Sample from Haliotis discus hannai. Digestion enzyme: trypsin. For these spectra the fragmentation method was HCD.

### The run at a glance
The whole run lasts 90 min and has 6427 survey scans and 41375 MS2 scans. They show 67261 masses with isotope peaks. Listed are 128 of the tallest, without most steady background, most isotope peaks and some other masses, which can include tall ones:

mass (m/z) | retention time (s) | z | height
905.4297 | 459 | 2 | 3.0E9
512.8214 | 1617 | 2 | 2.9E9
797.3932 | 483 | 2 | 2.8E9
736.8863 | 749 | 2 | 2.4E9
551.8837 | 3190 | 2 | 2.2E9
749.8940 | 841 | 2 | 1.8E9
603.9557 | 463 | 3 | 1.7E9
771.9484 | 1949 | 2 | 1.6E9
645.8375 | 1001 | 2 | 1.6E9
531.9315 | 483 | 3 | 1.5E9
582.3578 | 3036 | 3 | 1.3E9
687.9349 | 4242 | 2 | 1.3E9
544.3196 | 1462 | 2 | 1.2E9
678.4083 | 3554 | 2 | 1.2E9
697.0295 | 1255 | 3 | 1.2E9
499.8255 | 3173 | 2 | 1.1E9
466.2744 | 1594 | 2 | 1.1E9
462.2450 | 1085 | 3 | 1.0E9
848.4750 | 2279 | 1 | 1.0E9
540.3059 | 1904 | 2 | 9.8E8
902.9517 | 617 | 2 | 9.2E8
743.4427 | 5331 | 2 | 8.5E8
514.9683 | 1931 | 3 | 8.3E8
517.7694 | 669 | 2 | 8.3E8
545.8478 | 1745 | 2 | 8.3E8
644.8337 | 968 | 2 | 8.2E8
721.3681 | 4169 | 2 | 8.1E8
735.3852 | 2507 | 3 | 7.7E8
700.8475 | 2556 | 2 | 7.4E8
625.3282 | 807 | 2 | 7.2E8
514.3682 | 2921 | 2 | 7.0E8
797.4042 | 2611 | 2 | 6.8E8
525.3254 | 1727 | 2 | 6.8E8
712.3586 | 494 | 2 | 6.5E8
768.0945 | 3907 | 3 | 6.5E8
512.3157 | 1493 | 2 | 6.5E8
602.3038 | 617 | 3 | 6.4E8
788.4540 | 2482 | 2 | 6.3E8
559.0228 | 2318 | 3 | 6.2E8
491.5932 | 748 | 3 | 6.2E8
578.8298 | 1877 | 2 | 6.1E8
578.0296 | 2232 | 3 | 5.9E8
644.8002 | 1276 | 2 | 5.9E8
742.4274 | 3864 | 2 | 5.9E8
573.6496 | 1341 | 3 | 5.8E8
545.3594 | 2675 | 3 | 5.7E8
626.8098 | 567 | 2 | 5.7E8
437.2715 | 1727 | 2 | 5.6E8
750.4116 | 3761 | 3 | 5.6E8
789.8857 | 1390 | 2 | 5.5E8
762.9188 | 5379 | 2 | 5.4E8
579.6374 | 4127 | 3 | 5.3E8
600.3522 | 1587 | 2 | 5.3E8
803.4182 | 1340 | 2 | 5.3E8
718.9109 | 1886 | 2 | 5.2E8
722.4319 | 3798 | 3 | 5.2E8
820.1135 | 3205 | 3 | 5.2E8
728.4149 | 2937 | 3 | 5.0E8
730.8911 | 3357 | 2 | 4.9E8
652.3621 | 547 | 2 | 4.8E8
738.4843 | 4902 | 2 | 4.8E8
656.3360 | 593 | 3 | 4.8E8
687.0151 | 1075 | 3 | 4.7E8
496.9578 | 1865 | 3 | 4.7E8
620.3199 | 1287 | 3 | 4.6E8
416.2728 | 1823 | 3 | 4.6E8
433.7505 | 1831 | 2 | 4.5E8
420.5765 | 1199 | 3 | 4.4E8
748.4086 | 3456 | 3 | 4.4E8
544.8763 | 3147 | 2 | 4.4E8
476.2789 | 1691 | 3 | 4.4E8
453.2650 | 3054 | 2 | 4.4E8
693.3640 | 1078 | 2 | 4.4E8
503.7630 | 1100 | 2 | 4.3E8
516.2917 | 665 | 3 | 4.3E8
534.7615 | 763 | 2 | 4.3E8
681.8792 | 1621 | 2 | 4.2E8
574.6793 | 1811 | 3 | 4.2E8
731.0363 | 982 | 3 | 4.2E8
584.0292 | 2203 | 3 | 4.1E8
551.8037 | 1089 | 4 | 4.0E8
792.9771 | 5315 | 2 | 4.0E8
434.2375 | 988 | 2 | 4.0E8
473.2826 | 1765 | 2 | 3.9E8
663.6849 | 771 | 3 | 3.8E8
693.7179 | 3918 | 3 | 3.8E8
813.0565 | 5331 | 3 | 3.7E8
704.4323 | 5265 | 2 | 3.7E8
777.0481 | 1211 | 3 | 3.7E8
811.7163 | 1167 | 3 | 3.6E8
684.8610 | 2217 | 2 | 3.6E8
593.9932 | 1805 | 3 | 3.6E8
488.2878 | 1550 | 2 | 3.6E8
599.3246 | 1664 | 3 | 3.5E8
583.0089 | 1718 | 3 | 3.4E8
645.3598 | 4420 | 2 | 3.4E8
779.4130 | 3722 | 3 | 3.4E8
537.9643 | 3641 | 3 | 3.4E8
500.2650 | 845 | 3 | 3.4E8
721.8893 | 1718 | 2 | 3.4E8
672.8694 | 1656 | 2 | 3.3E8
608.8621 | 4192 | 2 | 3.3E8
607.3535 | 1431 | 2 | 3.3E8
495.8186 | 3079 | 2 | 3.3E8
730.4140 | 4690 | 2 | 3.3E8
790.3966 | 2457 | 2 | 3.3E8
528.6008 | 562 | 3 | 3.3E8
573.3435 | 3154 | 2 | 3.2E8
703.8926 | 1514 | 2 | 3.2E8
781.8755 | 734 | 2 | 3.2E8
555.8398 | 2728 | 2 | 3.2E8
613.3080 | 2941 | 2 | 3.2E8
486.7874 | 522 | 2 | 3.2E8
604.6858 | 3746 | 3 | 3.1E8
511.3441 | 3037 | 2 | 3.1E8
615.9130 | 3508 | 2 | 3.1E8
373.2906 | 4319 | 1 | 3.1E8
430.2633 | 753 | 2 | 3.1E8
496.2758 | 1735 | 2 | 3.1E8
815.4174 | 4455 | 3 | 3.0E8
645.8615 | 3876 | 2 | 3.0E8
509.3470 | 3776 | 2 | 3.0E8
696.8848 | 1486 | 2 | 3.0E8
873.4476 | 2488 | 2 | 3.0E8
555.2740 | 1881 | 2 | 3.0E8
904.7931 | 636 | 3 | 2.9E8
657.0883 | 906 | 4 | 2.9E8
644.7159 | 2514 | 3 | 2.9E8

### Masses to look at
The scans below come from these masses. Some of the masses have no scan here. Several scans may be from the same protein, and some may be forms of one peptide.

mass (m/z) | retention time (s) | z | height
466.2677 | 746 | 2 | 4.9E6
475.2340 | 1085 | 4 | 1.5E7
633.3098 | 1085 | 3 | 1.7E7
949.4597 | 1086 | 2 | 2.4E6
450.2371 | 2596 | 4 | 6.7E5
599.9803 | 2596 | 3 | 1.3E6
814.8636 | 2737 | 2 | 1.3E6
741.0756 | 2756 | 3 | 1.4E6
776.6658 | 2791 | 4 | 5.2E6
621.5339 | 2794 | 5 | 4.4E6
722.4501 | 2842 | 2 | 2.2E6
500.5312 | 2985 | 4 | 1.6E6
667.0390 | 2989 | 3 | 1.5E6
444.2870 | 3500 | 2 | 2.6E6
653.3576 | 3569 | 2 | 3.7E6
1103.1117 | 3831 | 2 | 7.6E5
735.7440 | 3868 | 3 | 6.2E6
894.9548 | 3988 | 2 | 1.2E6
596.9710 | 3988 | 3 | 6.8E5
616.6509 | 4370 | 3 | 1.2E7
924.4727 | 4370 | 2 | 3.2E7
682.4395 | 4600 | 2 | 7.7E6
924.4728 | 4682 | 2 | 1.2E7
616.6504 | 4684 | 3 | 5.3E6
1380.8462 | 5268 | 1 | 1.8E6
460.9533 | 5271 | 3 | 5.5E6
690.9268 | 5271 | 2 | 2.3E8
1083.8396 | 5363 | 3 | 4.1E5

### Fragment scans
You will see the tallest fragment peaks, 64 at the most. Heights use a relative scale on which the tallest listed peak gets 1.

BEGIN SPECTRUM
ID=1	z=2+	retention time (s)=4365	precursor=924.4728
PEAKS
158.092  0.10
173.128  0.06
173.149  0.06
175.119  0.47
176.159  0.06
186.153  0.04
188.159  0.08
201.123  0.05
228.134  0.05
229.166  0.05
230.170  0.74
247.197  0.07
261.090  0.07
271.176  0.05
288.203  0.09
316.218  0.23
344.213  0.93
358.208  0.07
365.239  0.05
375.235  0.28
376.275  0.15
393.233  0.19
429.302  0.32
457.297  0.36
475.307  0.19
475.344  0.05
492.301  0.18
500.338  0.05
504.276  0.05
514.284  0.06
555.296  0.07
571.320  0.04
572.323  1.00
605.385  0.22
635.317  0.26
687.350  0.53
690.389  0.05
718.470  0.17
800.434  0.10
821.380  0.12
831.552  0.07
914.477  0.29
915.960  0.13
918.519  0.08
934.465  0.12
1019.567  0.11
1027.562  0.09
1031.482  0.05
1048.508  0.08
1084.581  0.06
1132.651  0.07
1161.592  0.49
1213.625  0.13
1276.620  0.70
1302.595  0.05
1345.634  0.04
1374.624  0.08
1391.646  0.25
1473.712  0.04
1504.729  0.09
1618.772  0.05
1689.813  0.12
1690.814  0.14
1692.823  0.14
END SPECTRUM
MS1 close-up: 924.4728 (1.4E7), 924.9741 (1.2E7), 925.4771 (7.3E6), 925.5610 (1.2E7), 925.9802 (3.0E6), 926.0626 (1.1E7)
Proposed sequence: [TMT6plex]-NLN[Deamidated]DLNLGEMESLR 0.99
Identified fragments:
158.092,y1-17
173.128,internal-SL-28
175.119,y1
201.123,internal-SL
228.134,internal-LN
230.170,whole tag
261.090,internal-EM
271.176,y2-17
288.203,y2
316.218,a1
344.213,b1
358.208,y3-17
375.235,y3
429.302,a2
457.297,b2
504.276,y4
555.296,b3-17
572.323,b3
635.317,y5
687.350,b4
800.434,b5
821.380,y7
914.477,b6
915.960,parent-17^2
934.465,y8
1027.562,b7
1031.482,y9-17
1048.508,y9
1084.581,b8
1161.592,y10
1213.625,b9
1276.620,y11
1374.624,y12-17
1391.646,y12
1473.712,b11
1504.729,y13

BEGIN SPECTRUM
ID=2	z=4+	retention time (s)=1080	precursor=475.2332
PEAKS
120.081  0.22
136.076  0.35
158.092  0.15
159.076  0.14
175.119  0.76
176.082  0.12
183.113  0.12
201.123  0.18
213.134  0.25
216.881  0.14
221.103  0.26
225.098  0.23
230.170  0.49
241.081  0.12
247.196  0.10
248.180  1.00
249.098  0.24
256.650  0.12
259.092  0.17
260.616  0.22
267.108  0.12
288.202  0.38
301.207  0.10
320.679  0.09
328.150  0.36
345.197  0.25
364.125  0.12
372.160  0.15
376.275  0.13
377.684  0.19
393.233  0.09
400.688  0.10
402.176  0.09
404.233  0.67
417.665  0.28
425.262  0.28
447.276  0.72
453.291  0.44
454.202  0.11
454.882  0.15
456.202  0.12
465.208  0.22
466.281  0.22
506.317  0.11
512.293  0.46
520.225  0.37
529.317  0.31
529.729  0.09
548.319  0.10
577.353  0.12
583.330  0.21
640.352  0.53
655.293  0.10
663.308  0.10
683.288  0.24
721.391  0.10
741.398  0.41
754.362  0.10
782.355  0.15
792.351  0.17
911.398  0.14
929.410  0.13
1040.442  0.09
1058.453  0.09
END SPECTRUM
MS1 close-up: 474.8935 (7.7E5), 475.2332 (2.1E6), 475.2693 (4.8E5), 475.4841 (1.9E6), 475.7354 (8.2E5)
Proposed sequence: EHDRYVEEVTGASHIR 0.99
Identified fragments:
136.076,imm(Y)
158.092,y1-17
159.076,internal-TG
175.119,y1
183.113,internal-VT-18
201.123,internal-VT
213.134,y3^2
225.098,internal-SH
241.081,internal-EE-18
249.098,b2-18
256.650,y4^2
259.092,internal-EE
260.616,b4-18^2
267.108,b2
288.202,y2
320.679,y6^2
364.125,b3-18
400.688,b6^2
425.262,y3
456.202,b7-18^2
465.208,b7^2
512.293,y4
520.225,b4-18
529.729,b8^2
583.330,y5
640.352,y6
683.288,b5-18
741.398,y7
782.355,b6-18
911.398,b7-18
929.410,b7
1040.442,b8-18
1058.453,b8

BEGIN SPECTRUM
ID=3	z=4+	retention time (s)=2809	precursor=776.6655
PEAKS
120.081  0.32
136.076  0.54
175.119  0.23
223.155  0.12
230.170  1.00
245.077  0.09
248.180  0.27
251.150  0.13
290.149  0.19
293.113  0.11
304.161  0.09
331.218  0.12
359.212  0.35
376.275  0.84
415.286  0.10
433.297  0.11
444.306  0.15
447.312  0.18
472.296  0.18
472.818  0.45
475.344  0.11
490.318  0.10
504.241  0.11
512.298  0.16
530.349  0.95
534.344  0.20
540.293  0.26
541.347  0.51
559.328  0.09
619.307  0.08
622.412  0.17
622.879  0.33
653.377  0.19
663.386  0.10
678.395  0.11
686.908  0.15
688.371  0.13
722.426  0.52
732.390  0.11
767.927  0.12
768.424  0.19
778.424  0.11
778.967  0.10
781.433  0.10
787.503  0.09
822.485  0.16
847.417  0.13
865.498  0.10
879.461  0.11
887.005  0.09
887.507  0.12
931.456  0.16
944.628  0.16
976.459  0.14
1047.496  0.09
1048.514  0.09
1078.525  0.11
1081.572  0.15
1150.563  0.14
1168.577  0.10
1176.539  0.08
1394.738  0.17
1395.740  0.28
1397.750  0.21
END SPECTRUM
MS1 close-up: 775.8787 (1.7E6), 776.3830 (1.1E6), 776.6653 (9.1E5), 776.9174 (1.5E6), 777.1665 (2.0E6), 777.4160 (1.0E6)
Proposed sequence: AAFLHIQNDGTYESIAQYHGK[TMT6plex]PGK[TMT6plex] 0.99
Identified fragments:
120.081,imm(F)
136.076,imm(Y)
223.155,internal-LH-28
230.170,whole tag
251.150,internal-LH
290.149,b3
293.113,internal-YE
376.275,y1
415.286,y2-18
433.297,y2
444.306,y4^2
472.818,y5^2
512.298,a5
530.349,y3
540.293,b5
541.347,y6^2
622.879,y7^2
653.377,b6
678.395,y8-17^2
686.908,y8^2
722.426,y9^2
778.967,y10^2
781.433,b7
822.485,y11^2
887.005,y12^2
887.507,y12^2 isotope
944.628,y5
1150.563,b11-18
1168.577,b11

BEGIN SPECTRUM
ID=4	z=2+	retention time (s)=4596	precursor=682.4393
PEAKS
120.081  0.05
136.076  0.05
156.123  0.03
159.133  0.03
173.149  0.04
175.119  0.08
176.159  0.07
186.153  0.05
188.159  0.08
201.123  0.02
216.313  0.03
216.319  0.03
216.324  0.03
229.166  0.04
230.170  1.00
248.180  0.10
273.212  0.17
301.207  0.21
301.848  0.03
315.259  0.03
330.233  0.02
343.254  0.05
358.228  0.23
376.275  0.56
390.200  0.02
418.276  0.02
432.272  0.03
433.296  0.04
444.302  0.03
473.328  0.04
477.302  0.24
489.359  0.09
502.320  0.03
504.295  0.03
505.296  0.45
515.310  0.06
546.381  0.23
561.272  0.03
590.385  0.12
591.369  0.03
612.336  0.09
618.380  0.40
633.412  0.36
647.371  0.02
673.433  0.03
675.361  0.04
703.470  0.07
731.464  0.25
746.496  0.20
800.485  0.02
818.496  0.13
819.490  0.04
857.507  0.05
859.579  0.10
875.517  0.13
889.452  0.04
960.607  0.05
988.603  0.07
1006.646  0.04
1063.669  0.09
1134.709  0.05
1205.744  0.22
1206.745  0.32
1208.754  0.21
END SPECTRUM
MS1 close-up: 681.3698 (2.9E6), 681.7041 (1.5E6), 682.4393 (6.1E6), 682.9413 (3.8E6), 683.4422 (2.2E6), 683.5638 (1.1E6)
Proposed sequence: [TMT6plex]-AGFLLSGIK[TMT6plex] 0.99
Identified fragments:
120.081,imm(F)
201.123,internal-LS
230.170,whole tag
273.212,a1
301.207,b1
330.233,a2
358.228,b2
376.275,y1
477.302,a3
489.359,y2
505.296,b3
546.381,y3
590.385,a4
618.380,b4
633.412,y4
673.433,parent-18^2
703.470,a5
731.464,b5
746.496,y5
800.485,b6-18
818.496,b6
857.507,b7-18
859.579,y6
875.517,b7
960.607,a8
988.603,b8
1006.646,y7
1063.669,y8

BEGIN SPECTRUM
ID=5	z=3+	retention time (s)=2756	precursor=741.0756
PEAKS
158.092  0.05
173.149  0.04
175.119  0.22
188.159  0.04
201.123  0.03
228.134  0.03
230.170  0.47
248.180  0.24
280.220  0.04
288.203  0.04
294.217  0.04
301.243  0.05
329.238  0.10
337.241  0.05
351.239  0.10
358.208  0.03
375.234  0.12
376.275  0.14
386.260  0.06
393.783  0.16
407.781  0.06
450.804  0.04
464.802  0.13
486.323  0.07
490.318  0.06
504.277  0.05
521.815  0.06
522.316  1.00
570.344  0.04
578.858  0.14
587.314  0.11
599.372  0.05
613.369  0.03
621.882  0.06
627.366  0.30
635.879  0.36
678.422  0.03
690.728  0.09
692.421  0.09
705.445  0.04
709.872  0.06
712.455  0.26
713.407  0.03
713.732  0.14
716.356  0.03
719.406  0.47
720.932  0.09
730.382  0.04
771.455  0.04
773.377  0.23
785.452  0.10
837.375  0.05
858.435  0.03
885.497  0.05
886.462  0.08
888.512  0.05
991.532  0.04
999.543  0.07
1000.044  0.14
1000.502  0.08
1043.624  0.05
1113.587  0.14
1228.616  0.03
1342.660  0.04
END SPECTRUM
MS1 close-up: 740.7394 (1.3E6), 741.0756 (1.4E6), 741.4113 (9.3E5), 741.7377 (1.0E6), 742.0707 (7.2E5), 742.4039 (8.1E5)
Proposed sequence: [TMT6plex]-K[TMT6plex]NLNDLNLGEM[Oxidation]ESLR at M+1 0.99
Identified fragments:
158.092,y1-17
175.119,y1
201.123,internal-SL
228.134,internal-NL
230.170,whole tag
288.203,y2
294.217,b1^2
351.239,b2^2
358.208,y3-17
375.234,y3
407.781,b3^2
464.802,b4^2
504.277,y4
522.316,b5^2
570.344,b6-17^2
578.858,b6^2
587.314,y5-64
627.366,b7-17^2
635.879,b7^2
692.421,b8^2
716.356,y6-64
719.406,parent-64^3
720.932,b9^2
773.377,y7-64
785.452,b10^2
837.375,y7
886.462,y8-64
1000.502,y9-64
1043.624,b5
1113.587,y10-64
1228.616,y11-64
1342.660,y12-64

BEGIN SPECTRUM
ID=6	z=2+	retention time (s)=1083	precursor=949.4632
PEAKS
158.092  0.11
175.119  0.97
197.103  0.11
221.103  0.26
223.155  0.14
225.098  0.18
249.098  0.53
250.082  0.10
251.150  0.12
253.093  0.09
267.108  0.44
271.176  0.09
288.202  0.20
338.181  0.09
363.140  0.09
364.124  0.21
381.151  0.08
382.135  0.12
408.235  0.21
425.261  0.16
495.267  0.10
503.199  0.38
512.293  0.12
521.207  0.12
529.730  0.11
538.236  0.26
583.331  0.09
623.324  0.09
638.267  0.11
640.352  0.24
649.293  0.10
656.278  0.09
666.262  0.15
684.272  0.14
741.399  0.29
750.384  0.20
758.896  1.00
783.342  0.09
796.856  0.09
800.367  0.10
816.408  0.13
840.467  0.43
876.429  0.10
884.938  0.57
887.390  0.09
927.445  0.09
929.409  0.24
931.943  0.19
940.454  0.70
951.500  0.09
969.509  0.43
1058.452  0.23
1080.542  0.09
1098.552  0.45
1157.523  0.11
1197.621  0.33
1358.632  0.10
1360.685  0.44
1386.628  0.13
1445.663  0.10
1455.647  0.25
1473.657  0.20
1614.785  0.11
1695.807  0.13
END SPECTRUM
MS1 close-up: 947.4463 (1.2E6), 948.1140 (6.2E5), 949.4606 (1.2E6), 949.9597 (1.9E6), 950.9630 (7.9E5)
The same neutral mass as scan 2, in a different charge state and at about the same time. Recurring here: scan 2's b8^2, y1, y2, y3, y4, y5, y6 and y7.
Proposed sequence: EHDRYVEEVTGASHIR 0.99
Identified fragments:
158.092,y1-17
175.119,y1
197.103,internal-SH-28
223.155,internal-HI-28
225.098,internal-SH
249.098,b2-18
251.150,internal-HI
253.093,internal-HD
267.108,b2
271.176,y2-17
288.202,y2
338.181,internal-SHI
364.124,b3-18
382.135,b3
408.235,y3-17
425.261,y3
495.267,y4-17
512.293,y4
521.207,b4-17
529.730,b8^2
538.236,b4
583.331,y5
623.324,y6-17
640.352,y6
649.293,b11-18^2
684.272,b5-17
741.399,y7
750.384,y13-17^2
758.896,y13^2
783.342,b6-17
796.856,b14-18^2
800.367,b6
816.408,y14^2
840.467,y8
876.429,y15-17^2
884.938,y15^2
929.409,b7
940.454,parent-18^2
951.500,y9-18
969.509,y9
1058.452,b8
1080.542,y10-18
1098.552,y10
1157.523,b9
1197.621,y11
1358.632,a12
1360.685,y12
1386.628,b12
1445.663,a13
1455.647,b13-18
1473.657,b13
1614.785,y14-17

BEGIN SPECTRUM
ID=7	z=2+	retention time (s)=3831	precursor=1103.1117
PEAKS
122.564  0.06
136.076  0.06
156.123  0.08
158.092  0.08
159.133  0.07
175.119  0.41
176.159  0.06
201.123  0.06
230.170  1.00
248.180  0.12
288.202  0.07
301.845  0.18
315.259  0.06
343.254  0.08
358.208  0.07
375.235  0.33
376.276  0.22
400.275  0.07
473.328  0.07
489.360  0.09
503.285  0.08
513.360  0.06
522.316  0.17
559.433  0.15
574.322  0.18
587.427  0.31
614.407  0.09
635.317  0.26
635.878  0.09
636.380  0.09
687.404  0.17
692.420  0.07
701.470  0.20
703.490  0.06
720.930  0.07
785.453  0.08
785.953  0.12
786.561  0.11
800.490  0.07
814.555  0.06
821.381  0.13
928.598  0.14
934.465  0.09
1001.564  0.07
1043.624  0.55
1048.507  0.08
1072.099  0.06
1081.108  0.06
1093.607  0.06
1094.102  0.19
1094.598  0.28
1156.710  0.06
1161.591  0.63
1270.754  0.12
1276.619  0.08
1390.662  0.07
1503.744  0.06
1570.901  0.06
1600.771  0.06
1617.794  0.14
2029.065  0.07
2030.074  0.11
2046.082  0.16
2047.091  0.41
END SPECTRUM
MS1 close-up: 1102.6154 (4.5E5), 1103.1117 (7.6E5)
Proposed sequence: [TMT6plex]-K[TMT6plex]NLNDLNLGEMESLR at M+1 0.99
Identified fragments:
158.092,y1-17
175.119,y1
201.123,internal-SL
230.170,whole tag
288.202,y2
358.208,y3-17
375.235,y3
559.433,a1
587.427,b1
635.317,y5
635.878,b7^2
636.380,b7^2 isotope
692.420,b8^2
701.470,b2
720.930,b9^2
785.453,b10^2
785.953,b10^2 isotope
786.561,a3
814.555,b3
821.381,y7
928.598,b4
934.465,y8
1043.624,b5
1048.507,y9
1093.607,parent-18^2
1094.102,parent-17^2
1094.598,parent-17^2 isotope
1156.710,b6
1161.591,y10
1270.754,b7
1276.619,y11
1390.662,y12
1503.744,y13
1600.771,y14-17
1617.794,y14

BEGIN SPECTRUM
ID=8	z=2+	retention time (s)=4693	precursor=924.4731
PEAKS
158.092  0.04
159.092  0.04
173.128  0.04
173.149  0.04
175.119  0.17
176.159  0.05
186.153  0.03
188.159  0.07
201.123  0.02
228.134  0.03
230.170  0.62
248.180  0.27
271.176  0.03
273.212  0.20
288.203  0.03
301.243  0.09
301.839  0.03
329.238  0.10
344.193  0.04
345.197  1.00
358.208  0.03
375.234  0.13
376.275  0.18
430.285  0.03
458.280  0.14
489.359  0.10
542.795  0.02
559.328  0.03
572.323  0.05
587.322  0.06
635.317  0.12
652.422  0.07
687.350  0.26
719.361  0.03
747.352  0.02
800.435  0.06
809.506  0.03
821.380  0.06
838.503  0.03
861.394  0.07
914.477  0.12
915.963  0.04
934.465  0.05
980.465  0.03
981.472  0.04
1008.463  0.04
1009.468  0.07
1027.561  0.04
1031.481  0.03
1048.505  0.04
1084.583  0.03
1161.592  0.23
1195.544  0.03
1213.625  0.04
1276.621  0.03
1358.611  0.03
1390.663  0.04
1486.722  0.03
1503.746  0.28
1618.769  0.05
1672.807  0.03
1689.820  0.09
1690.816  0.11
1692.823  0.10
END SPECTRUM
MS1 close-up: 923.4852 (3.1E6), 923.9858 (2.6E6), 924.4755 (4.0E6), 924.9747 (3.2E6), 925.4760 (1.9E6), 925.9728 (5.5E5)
The same precursor as scan 1, but 5 min later. A modification may sit on another residue here, which would move the fragments between the two sites. The peaks in common include scan 1's y2, y3, y5, y7, y8, y9, y10 and y11.
Proposed sequence: [TMT6plex]-N[Deamidated]LNDLNLGEMESLR 0.99
Identified fragments:
158.092,y1-17
173.128,internal-SL-28
175.119,y1
201.123,internal-SL
228.134,internal-LN
230.170,whole tag
271.176,y2-17
288.203,y2
345.197,b1
358.208,y3-17
375.234,y3
430.285,a2
458.280,b2
572.323,b3
635.317,y5
687.350,b4
800.435,b5
821.380,y7
914.477,b6
915.963,parent-17^2
934.465,y8
1027.561,b7
1031.481,y9-17
1048.505,y9
1084.583,b8
1161.592,y10
1213.625,b9
1276.621,y11
1390.663,y12
1486.722,y13-17
1503.746,y13

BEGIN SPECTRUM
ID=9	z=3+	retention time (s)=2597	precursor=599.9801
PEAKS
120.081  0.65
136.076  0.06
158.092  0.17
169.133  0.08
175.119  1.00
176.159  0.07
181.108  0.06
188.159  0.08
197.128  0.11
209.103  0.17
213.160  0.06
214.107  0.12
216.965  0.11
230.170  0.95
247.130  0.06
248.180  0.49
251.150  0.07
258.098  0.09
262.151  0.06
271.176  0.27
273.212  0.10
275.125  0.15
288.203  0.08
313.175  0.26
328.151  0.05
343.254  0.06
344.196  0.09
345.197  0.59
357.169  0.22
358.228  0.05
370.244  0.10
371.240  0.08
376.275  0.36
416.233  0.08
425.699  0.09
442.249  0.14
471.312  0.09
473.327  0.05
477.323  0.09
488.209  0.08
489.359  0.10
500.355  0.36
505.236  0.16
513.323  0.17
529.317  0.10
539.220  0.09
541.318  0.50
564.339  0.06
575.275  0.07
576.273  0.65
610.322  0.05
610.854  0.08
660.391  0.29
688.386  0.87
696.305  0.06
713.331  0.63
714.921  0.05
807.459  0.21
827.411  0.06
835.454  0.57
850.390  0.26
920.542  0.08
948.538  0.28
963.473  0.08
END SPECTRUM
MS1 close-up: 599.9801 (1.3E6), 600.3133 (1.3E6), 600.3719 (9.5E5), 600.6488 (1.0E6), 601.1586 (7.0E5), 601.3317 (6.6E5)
Proposed sequence: [TMT6plex]-DPVFFLHHANTDR 0.99
Identified fragments:
120.081,imm(F)
158.092,y1-17
169.133,internal-PV-28
175.119,y1
181.108,internal-HA-28
197.128,internal-PV
209.103,internal-HA
230.170,whole tag
247.130,internal-HH-28
251.150,internal-LH
275.125,internal-HH
344.196,internal-PVF
345.197,b1
357.169,y6^2
425.699,y7^2
442.249,b2
488.209,y4-17
505.236,y4
513.323,a3
541.318,b3
576.273,y5
660.391,a4
688.386,b4
696.305,y6-17
713.331,y6
807.459,a5
835.454,b5
850.390,y7
920.542,a6
948.538,b6
963.473,y8

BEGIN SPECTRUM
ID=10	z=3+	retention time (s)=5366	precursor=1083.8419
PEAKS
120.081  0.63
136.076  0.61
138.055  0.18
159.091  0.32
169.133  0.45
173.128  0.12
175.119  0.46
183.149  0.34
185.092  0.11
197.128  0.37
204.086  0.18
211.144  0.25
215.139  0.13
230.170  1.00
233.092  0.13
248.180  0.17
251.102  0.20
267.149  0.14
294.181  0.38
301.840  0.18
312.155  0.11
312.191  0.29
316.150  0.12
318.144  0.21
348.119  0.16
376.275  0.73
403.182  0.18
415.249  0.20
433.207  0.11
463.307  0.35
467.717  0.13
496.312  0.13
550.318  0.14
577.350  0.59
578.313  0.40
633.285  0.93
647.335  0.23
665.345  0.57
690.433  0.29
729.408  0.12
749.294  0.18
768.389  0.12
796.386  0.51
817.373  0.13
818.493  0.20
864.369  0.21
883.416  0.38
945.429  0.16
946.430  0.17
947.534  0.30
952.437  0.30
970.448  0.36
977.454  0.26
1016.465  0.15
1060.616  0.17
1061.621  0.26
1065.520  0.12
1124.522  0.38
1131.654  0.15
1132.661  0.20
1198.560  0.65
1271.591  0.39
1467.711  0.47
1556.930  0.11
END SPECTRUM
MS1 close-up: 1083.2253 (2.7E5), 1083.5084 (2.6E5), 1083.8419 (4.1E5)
Proposed sequence: [TMT6plex]-GQYSMSSLEYSAFDPVFFLHHAN[Deamidated]TDR 0.75; else [TMT6plex]-GQYSMSSLEYSAFDPVFFLHHANTDR at M+1 0.10
Identified fragments (first sequence):
120.081,imm(F)
136.076,imm(Y)
175.119,y1
230.170,whole tag
312.155,internal-DPV
415.249,b2
550.318,a3
578.313,b3
647.335,b4-18
665.345,b4
768.389,a5
796.386,b5
883.416,b6
952.437,b7-18
970.448,b7
1065.520,b8-18

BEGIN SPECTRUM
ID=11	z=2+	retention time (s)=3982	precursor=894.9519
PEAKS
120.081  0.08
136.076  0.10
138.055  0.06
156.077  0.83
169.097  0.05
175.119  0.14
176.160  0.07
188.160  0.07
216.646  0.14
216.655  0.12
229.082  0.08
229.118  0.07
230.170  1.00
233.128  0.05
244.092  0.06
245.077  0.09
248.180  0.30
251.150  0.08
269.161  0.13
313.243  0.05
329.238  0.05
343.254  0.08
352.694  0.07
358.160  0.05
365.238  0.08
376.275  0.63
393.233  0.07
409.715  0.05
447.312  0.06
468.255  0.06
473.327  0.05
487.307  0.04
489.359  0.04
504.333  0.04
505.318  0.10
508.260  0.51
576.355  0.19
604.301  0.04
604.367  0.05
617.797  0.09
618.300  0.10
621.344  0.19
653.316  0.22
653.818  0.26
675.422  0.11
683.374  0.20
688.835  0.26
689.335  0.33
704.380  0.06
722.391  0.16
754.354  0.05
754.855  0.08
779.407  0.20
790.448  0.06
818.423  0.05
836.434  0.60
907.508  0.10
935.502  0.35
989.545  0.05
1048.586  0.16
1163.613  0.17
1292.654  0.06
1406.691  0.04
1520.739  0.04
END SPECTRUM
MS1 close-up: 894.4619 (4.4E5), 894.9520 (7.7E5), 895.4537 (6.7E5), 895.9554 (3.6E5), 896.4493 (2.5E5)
Proposed sequence: [TMT6plex]-YDITNVLDENNLH 0.99
Identified fragments:
136.076,imm(Y)
156.077,y1
230.170,whole tag
251.150,y2-18
269.161,y2
358.160,internal-LDE
365.238,a1
393.233,b1
508.260,b2
621.344,b3
704.380,b4-18
722.391,b4
818.423,b5-18
836.434,b5
907.508,a6
935.502,b6
1048.586,b7
1163.613,b8
1292.654,b9
1406.691,b10
1520.739,b11

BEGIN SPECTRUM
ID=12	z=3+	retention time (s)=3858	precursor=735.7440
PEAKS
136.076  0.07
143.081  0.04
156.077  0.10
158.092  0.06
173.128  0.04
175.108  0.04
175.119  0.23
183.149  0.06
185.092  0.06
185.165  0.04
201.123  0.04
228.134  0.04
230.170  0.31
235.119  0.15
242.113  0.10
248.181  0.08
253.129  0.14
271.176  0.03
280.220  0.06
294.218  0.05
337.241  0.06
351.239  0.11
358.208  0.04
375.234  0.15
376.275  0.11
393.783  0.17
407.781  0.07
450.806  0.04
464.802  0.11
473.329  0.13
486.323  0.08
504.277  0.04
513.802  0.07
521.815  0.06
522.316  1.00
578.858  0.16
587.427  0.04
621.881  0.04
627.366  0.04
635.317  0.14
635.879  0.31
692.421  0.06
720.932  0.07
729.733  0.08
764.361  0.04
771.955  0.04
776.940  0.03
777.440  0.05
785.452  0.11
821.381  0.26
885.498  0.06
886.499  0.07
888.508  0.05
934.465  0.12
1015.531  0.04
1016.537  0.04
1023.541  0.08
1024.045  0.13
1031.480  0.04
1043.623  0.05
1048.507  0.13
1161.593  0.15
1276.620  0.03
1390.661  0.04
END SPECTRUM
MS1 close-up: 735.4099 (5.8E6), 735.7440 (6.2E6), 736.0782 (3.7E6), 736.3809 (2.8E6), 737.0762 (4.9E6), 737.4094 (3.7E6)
Proposed sequence: [TMT6plex]-K[TMT6plex]NLNDLNLGEMESLR at M+1 0.99
Identified fragments:
158.092,y1-17
173.128,internal-SL-28
175.119,y1
201.123,internal-SL
228.134,internal-NL
230.170,whole tag
271.176,y2-17
294.218,b1^2
351.239,b2^2
358.208,y3-17
375.234,y3
407.781,b3^2
464.802,b4^2
504.277,y4
513.802,b5-17^2
522.316,b5^2
578.858,b6^2
587.427,b1
627.366,b7-17^2
635.317,y5
635.879,b7^2
692.421,b8^2
720.932,b9^2
729.733,parent-17^3
764.361,y6
776.940,b10-17^2
777.440,b10-17^2 isotope
785.452,b10^2
821.381,y7
934.465,y8
1031.480,y9-17
1043.623,b5
1048.507,y9
1161.593,y10
1276.620,y11
1390.661,y12

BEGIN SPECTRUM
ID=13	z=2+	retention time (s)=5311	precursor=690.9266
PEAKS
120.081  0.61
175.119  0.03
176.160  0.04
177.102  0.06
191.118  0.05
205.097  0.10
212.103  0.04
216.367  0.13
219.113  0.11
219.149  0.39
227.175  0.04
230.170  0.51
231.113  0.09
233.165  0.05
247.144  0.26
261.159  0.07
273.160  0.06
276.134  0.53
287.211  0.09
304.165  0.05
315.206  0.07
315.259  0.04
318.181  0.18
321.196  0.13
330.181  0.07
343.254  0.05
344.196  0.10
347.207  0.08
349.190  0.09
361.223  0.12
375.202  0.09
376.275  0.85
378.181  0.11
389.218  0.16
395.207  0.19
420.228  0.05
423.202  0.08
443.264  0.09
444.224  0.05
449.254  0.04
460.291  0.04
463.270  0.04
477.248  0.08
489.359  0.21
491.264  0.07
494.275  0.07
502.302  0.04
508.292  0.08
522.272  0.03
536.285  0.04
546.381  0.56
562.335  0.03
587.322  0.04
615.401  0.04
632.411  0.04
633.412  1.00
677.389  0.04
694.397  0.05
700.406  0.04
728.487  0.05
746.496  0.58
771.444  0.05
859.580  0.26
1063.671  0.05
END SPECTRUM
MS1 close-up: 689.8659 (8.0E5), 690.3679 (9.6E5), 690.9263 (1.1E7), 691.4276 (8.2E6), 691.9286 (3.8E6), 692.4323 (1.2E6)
Compared with scan 4, this peptide measures about 16.97 Da heavier. Shared peaks include that scan's y1, y2, y3, y4, y5, y6 and y8. Shifted by that mass: that scan's b1 to 318.181 (b3 here), b2 to 375.202 (b4 here), b3 to 522.272 (b5 here).
Proposed sequence: VFAGFLLSGIK[TMT6plex] 0.99
Identified fragments:
120.081,imm(F)
177.102,internal-GF-28
191.118,internal-FA-28
205.097,internal-GF
219.113,internal-FA
219.149,a2
227.175,internal-LL
230.170,whole tag
233.165,internal-FL-28
247.144,b2
261.159,internal-FL
276.134,internal-FAG
318.181,b3
347.207,a4
375.202,b4
376.275,y1
389.218,internal-AGFL
423.202,internal-FAGF
489.359,y2
494.275,a5
522.272,b5
546.381,y3
615.401,y4-18
633.412,y4
728.487,y5-18
746.496,y5
859.580,y6
1063.671,y8

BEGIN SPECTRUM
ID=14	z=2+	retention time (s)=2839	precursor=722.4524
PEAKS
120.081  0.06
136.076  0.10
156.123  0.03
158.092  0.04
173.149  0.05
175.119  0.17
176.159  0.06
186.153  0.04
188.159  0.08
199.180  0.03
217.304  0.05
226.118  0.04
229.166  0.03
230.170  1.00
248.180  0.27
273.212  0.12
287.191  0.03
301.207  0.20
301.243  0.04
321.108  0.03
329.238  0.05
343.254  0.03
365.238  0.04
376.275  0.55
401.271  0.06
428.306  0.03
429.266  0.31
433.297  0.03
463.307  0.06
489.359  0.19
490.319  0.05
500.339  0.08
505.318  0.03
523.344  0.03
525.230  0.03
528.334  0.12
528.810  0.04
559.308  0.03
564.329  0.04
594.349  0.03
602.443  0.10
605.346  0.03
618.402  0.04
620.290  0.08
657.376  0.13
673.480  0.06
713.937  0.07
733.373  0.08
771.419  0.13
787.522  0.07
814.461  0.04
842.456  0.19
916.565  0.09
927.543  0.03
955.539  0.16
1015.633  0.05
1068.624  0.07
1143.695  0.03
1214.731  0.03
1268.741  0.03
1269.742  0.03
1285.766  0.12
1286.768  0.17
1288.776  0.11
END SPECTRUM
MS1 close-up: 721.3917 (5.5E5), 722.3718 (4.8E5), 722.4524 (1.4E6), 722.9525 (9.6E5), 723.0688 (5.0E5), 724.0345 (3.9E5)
Proposed sequence: [TMT6plex]-AQVENALLK[TMT6plex] 0.99
Identified fragments:
230.170,whole tag
273.212,a1
301.207,b1
376.275,y1
401.271,a2
429.266,b2
489.359,y2
500.339,a3
528.334,b3
602.443,y3
657.376,b4
673.480,y4
713.937,parent-17^2
771.419,b5
787.522,y5
814.461,a6
842.456,b6
916.565,y6
927.543,a7
955.539,b7
1015.633,y7
1068.624,b8
1143.695,y8

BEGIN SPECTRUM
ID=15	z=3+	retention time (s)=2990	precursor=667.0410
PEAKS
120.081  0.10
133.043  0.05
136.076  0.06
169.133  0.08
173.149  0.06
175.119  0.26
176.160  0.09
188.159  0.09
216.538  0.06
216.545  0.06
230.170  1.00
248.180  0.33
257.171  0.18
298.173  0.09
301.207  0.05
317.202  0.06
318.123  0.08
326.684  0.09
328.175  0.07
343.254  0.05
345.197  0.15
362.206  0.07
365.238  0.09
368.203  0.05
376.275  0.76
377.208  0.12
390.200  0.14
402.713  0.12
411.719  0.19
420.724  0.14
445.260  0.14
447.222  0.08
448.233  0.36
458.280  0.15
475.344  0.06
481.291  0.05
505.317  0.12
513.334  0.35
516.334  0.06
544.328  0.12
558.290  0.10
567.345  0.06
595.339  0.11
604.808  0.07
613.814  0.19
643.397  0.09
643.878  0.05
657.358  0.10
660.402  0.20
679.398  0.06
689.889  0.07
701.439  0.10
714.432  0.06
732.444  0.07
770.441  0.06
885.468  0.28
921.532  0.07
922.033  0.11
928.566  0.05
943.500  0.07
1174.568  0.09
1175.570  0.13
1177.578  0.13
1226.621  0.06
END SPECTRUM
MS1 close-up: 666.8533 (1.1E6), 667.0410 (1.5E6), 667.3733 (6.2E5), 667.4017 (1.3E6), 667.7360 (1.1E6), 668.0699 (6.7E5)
Proposed sequence: [TMT6plex]-DLHGTSLGTDIFHK[TMT6plex] 0.99
Identified fragments:
120.081,imm(F)
230.170,whole tag
257.171,y2^2
298.173,b3^2
317.202,a1
326.684,b4^2
345.197,b1
368.203,b5-18^2
376.275,y1
377.208,b5^2
411.719,b6-18^2
420.724,b6^2
458.280,b2
513.334,y2
567.345,a3
595.339,b3
604.808,b10-18^2
613.814,b10^2
660.402,y3
1226.621,b10

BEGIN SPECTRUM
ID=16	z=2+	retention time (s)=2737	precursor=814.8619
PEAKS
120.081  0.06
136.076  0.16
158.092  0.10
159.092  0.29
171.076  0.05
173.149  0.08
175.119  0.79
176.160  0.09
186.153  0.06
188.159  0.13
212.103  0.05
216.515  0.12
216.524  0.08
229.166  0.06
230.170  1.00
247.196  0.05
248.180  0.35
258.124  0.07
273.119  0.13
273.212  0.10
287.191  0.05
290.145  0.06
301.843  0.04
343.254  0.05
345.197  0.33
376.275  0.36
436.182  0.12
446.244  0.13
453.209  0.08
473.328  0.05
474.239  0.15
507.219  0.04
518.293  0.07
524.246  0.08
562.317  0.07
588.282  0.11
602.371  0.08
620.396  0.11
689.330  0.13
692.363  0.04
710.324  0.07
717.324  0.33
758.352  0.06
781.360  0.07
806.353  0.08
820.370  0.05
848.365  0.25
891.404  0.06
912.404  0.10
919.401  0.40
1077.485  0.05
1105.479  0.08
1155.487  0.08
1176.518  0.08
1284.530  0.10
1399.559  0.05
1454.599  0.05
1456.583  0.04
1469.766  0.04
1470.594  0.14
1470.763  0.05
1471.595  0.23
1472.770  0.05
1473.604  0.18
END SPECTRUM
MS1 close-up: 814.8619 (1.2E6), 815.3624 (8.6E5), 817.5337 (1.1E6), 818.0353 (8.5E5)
Proposed sequence: [TMT6plex]-DENEMAWAYDR 0.99
Identified fragments:
136.076,imm(Y)
158.092,y1-17
159.092,imm(W)
175.119,y1
230.170,whole tag
258.124,internal-AW
273.119,y2-17
290.145,y2
345.197,b1
436.182,y3-17
446.244,a2
453.209,y3
474.239,b2
507.219,y4-17
524.246,y4
588.282,b3
689.330,a4
710.324,y5
717.324,b4
781.360,y6
806.353,parent-17^2
820.370,a5
848.365,b5
891.404,a6
912.404,y7
919.401,b6
1077.485,a7
1105.479,b7
1155.487,y9
1176.518,b8
1284.530,y10
1454.599,b10

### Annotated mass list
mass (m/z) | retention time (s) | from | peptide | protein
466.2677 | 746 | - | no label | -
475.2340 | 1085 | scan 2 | EHDRYVEEVTGASHIR | Hemocyanin type 1 (A0A7R6RYX0)
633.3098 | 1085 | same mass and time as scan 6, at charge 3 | EHDRYVEEVTGASHIR | Hemocyanin type 1 (A0A7R6RYX0)
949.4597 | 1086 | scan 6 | EHDRYVEEVTGASHIR | Hemocyanin type 1 (A0A7R6RYX0)
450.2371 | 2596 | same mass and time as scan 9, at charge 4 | [TMT6plex]-DPVFFLHHANTDR | Hemocyanin type 1 (A0A7R6RYX0)
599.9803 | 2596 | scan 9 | [TMT6plex]-DPVFFLHHANTDR | Hemocyanin type 1 (A0A7R6RYX0)
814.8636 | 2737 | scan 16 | [TMT6plex]-DENEMAWAYDR | Hemocyanin type 1 (A0A7R6RYX0)
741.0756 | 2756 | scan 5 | [TMT6plex]-K[TMT6plex]NLNDLNLGEM[Oxidation]ESLR at M+1 | Hemocyanin type 1 (A0A7R6RYX0)
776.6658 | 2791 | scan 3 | AAFLHIQNDGTYESIAQYHGK[TMT6plex]PGK[TMT6plex] | Hemocyanin type 1 (A0A7R6RYX0)
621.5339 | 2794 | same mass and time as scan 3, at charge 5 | AAFLHIQNDGTYESIAQYHGK[TMT6plex]PGK[TMT6plex] | Hemocyanin type 1 (A0A7R6RYX0)
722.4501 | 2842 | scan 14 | [TMT6plex]-AQVENALLK[TMT6plex] | Hemocyanin type 1 (A0A7R6RYX0)
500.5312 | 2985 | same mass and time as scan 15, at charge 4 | [TMT6plex]-DLHGTSLGTDIFHK[TMT6plex] | Hemocyanin type 1 (A0A7R6RYX0)
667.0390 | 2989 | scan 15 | [TMT6plex]-DLHGTSLGTDIFHK[TMT6plex] | Hemocyanin type 1 (A0A7R6RYX0)
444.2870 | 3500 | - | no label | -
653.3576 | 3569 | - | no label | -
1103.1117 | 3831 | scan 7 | [TMT6plex]-K[TMT6plex]NLNDLNLGEMESLR at M+1 | Hemocyanin type 1 (A0A7R6RYX0)
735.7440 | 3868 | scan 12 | [TMT6plex]-K[TMT6plex]NLNDLNLGEMESLR at M+1 | Hemocyanin type 1 (A0A7R6RYX0)
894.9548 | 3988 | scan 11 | [TMT6plex]-YDITNVLDENNLH | Hemocyanin type 1 (A0A7R6RYX0)
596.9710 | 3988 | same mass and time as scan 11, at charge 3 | [TMT6plex]-YDITNVLDENNLH | Hemocyanin type 1 (A0A7R6RYX0)
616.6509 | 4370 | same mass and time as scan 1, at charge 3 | [TMT6plex]-NLN[Deamidated]DLNLGEMESLR | Hemocyanin type 1 (A0A7R6RYX0)
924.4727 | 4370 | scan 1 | [TMT6plex]-NLN[Deamidated]DLNLGEMESLR | Hemocyanin type 1 (A0A7R6RYX0)
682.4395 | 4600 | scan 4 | [TMT6plex]-AGFLLSGIK[TMT6plex] | Hemocyanin type 1 (A0A7R6RYX0)
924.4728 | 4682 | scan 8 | [TMT6plex]-N[Deamidated]LNDLNLGEMESLR | Hemocyanin type 1 (A0A7R6RYX0)
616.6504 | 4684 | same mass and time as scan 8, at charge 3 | [TMT6plex]-N[Deamidated]LNDLNLGEMESLR | Hemocyanin type 1 (A0A7R6RYX0)
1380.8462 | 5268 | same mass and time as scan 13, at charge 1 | VFAGFLLSGIK[TMT6plex] | Hemocyanin type 1 (A0A7R6RYX0)
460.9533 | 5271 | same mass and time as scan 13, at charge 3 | VFAGFLLSGIK[TMT6plex] | Hemocyanin type 1 (A0A7R6RYX0)
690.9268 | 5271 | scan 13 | VFAGFLLSGIK[TMT6plex] | Hemocyanin type 1 (A0A7R6RYX0)
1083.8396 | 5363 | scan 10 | [TMT6plex]-GQYSMSSLEYSAFDPVFFLHHAN[Deamidated]TDR (uncertain) | Hemocyanin type 1 (A0A7R6RYX0)

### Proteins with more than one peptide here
- Scans 1, 2, 3, 4, 5, 6, 7, 8, 9, 10, 11, 12, 13, 14, 15 and 16: 12 peptides of Hemocyanin type 1 (A0A7R6RYX0, Haliotis discus). These scans cover residues 1159-1169, 1196-1206, 1210-1222, 1235-1248, 1261-1315, 1342-1350 and 1452-1477 of its 3420 residues.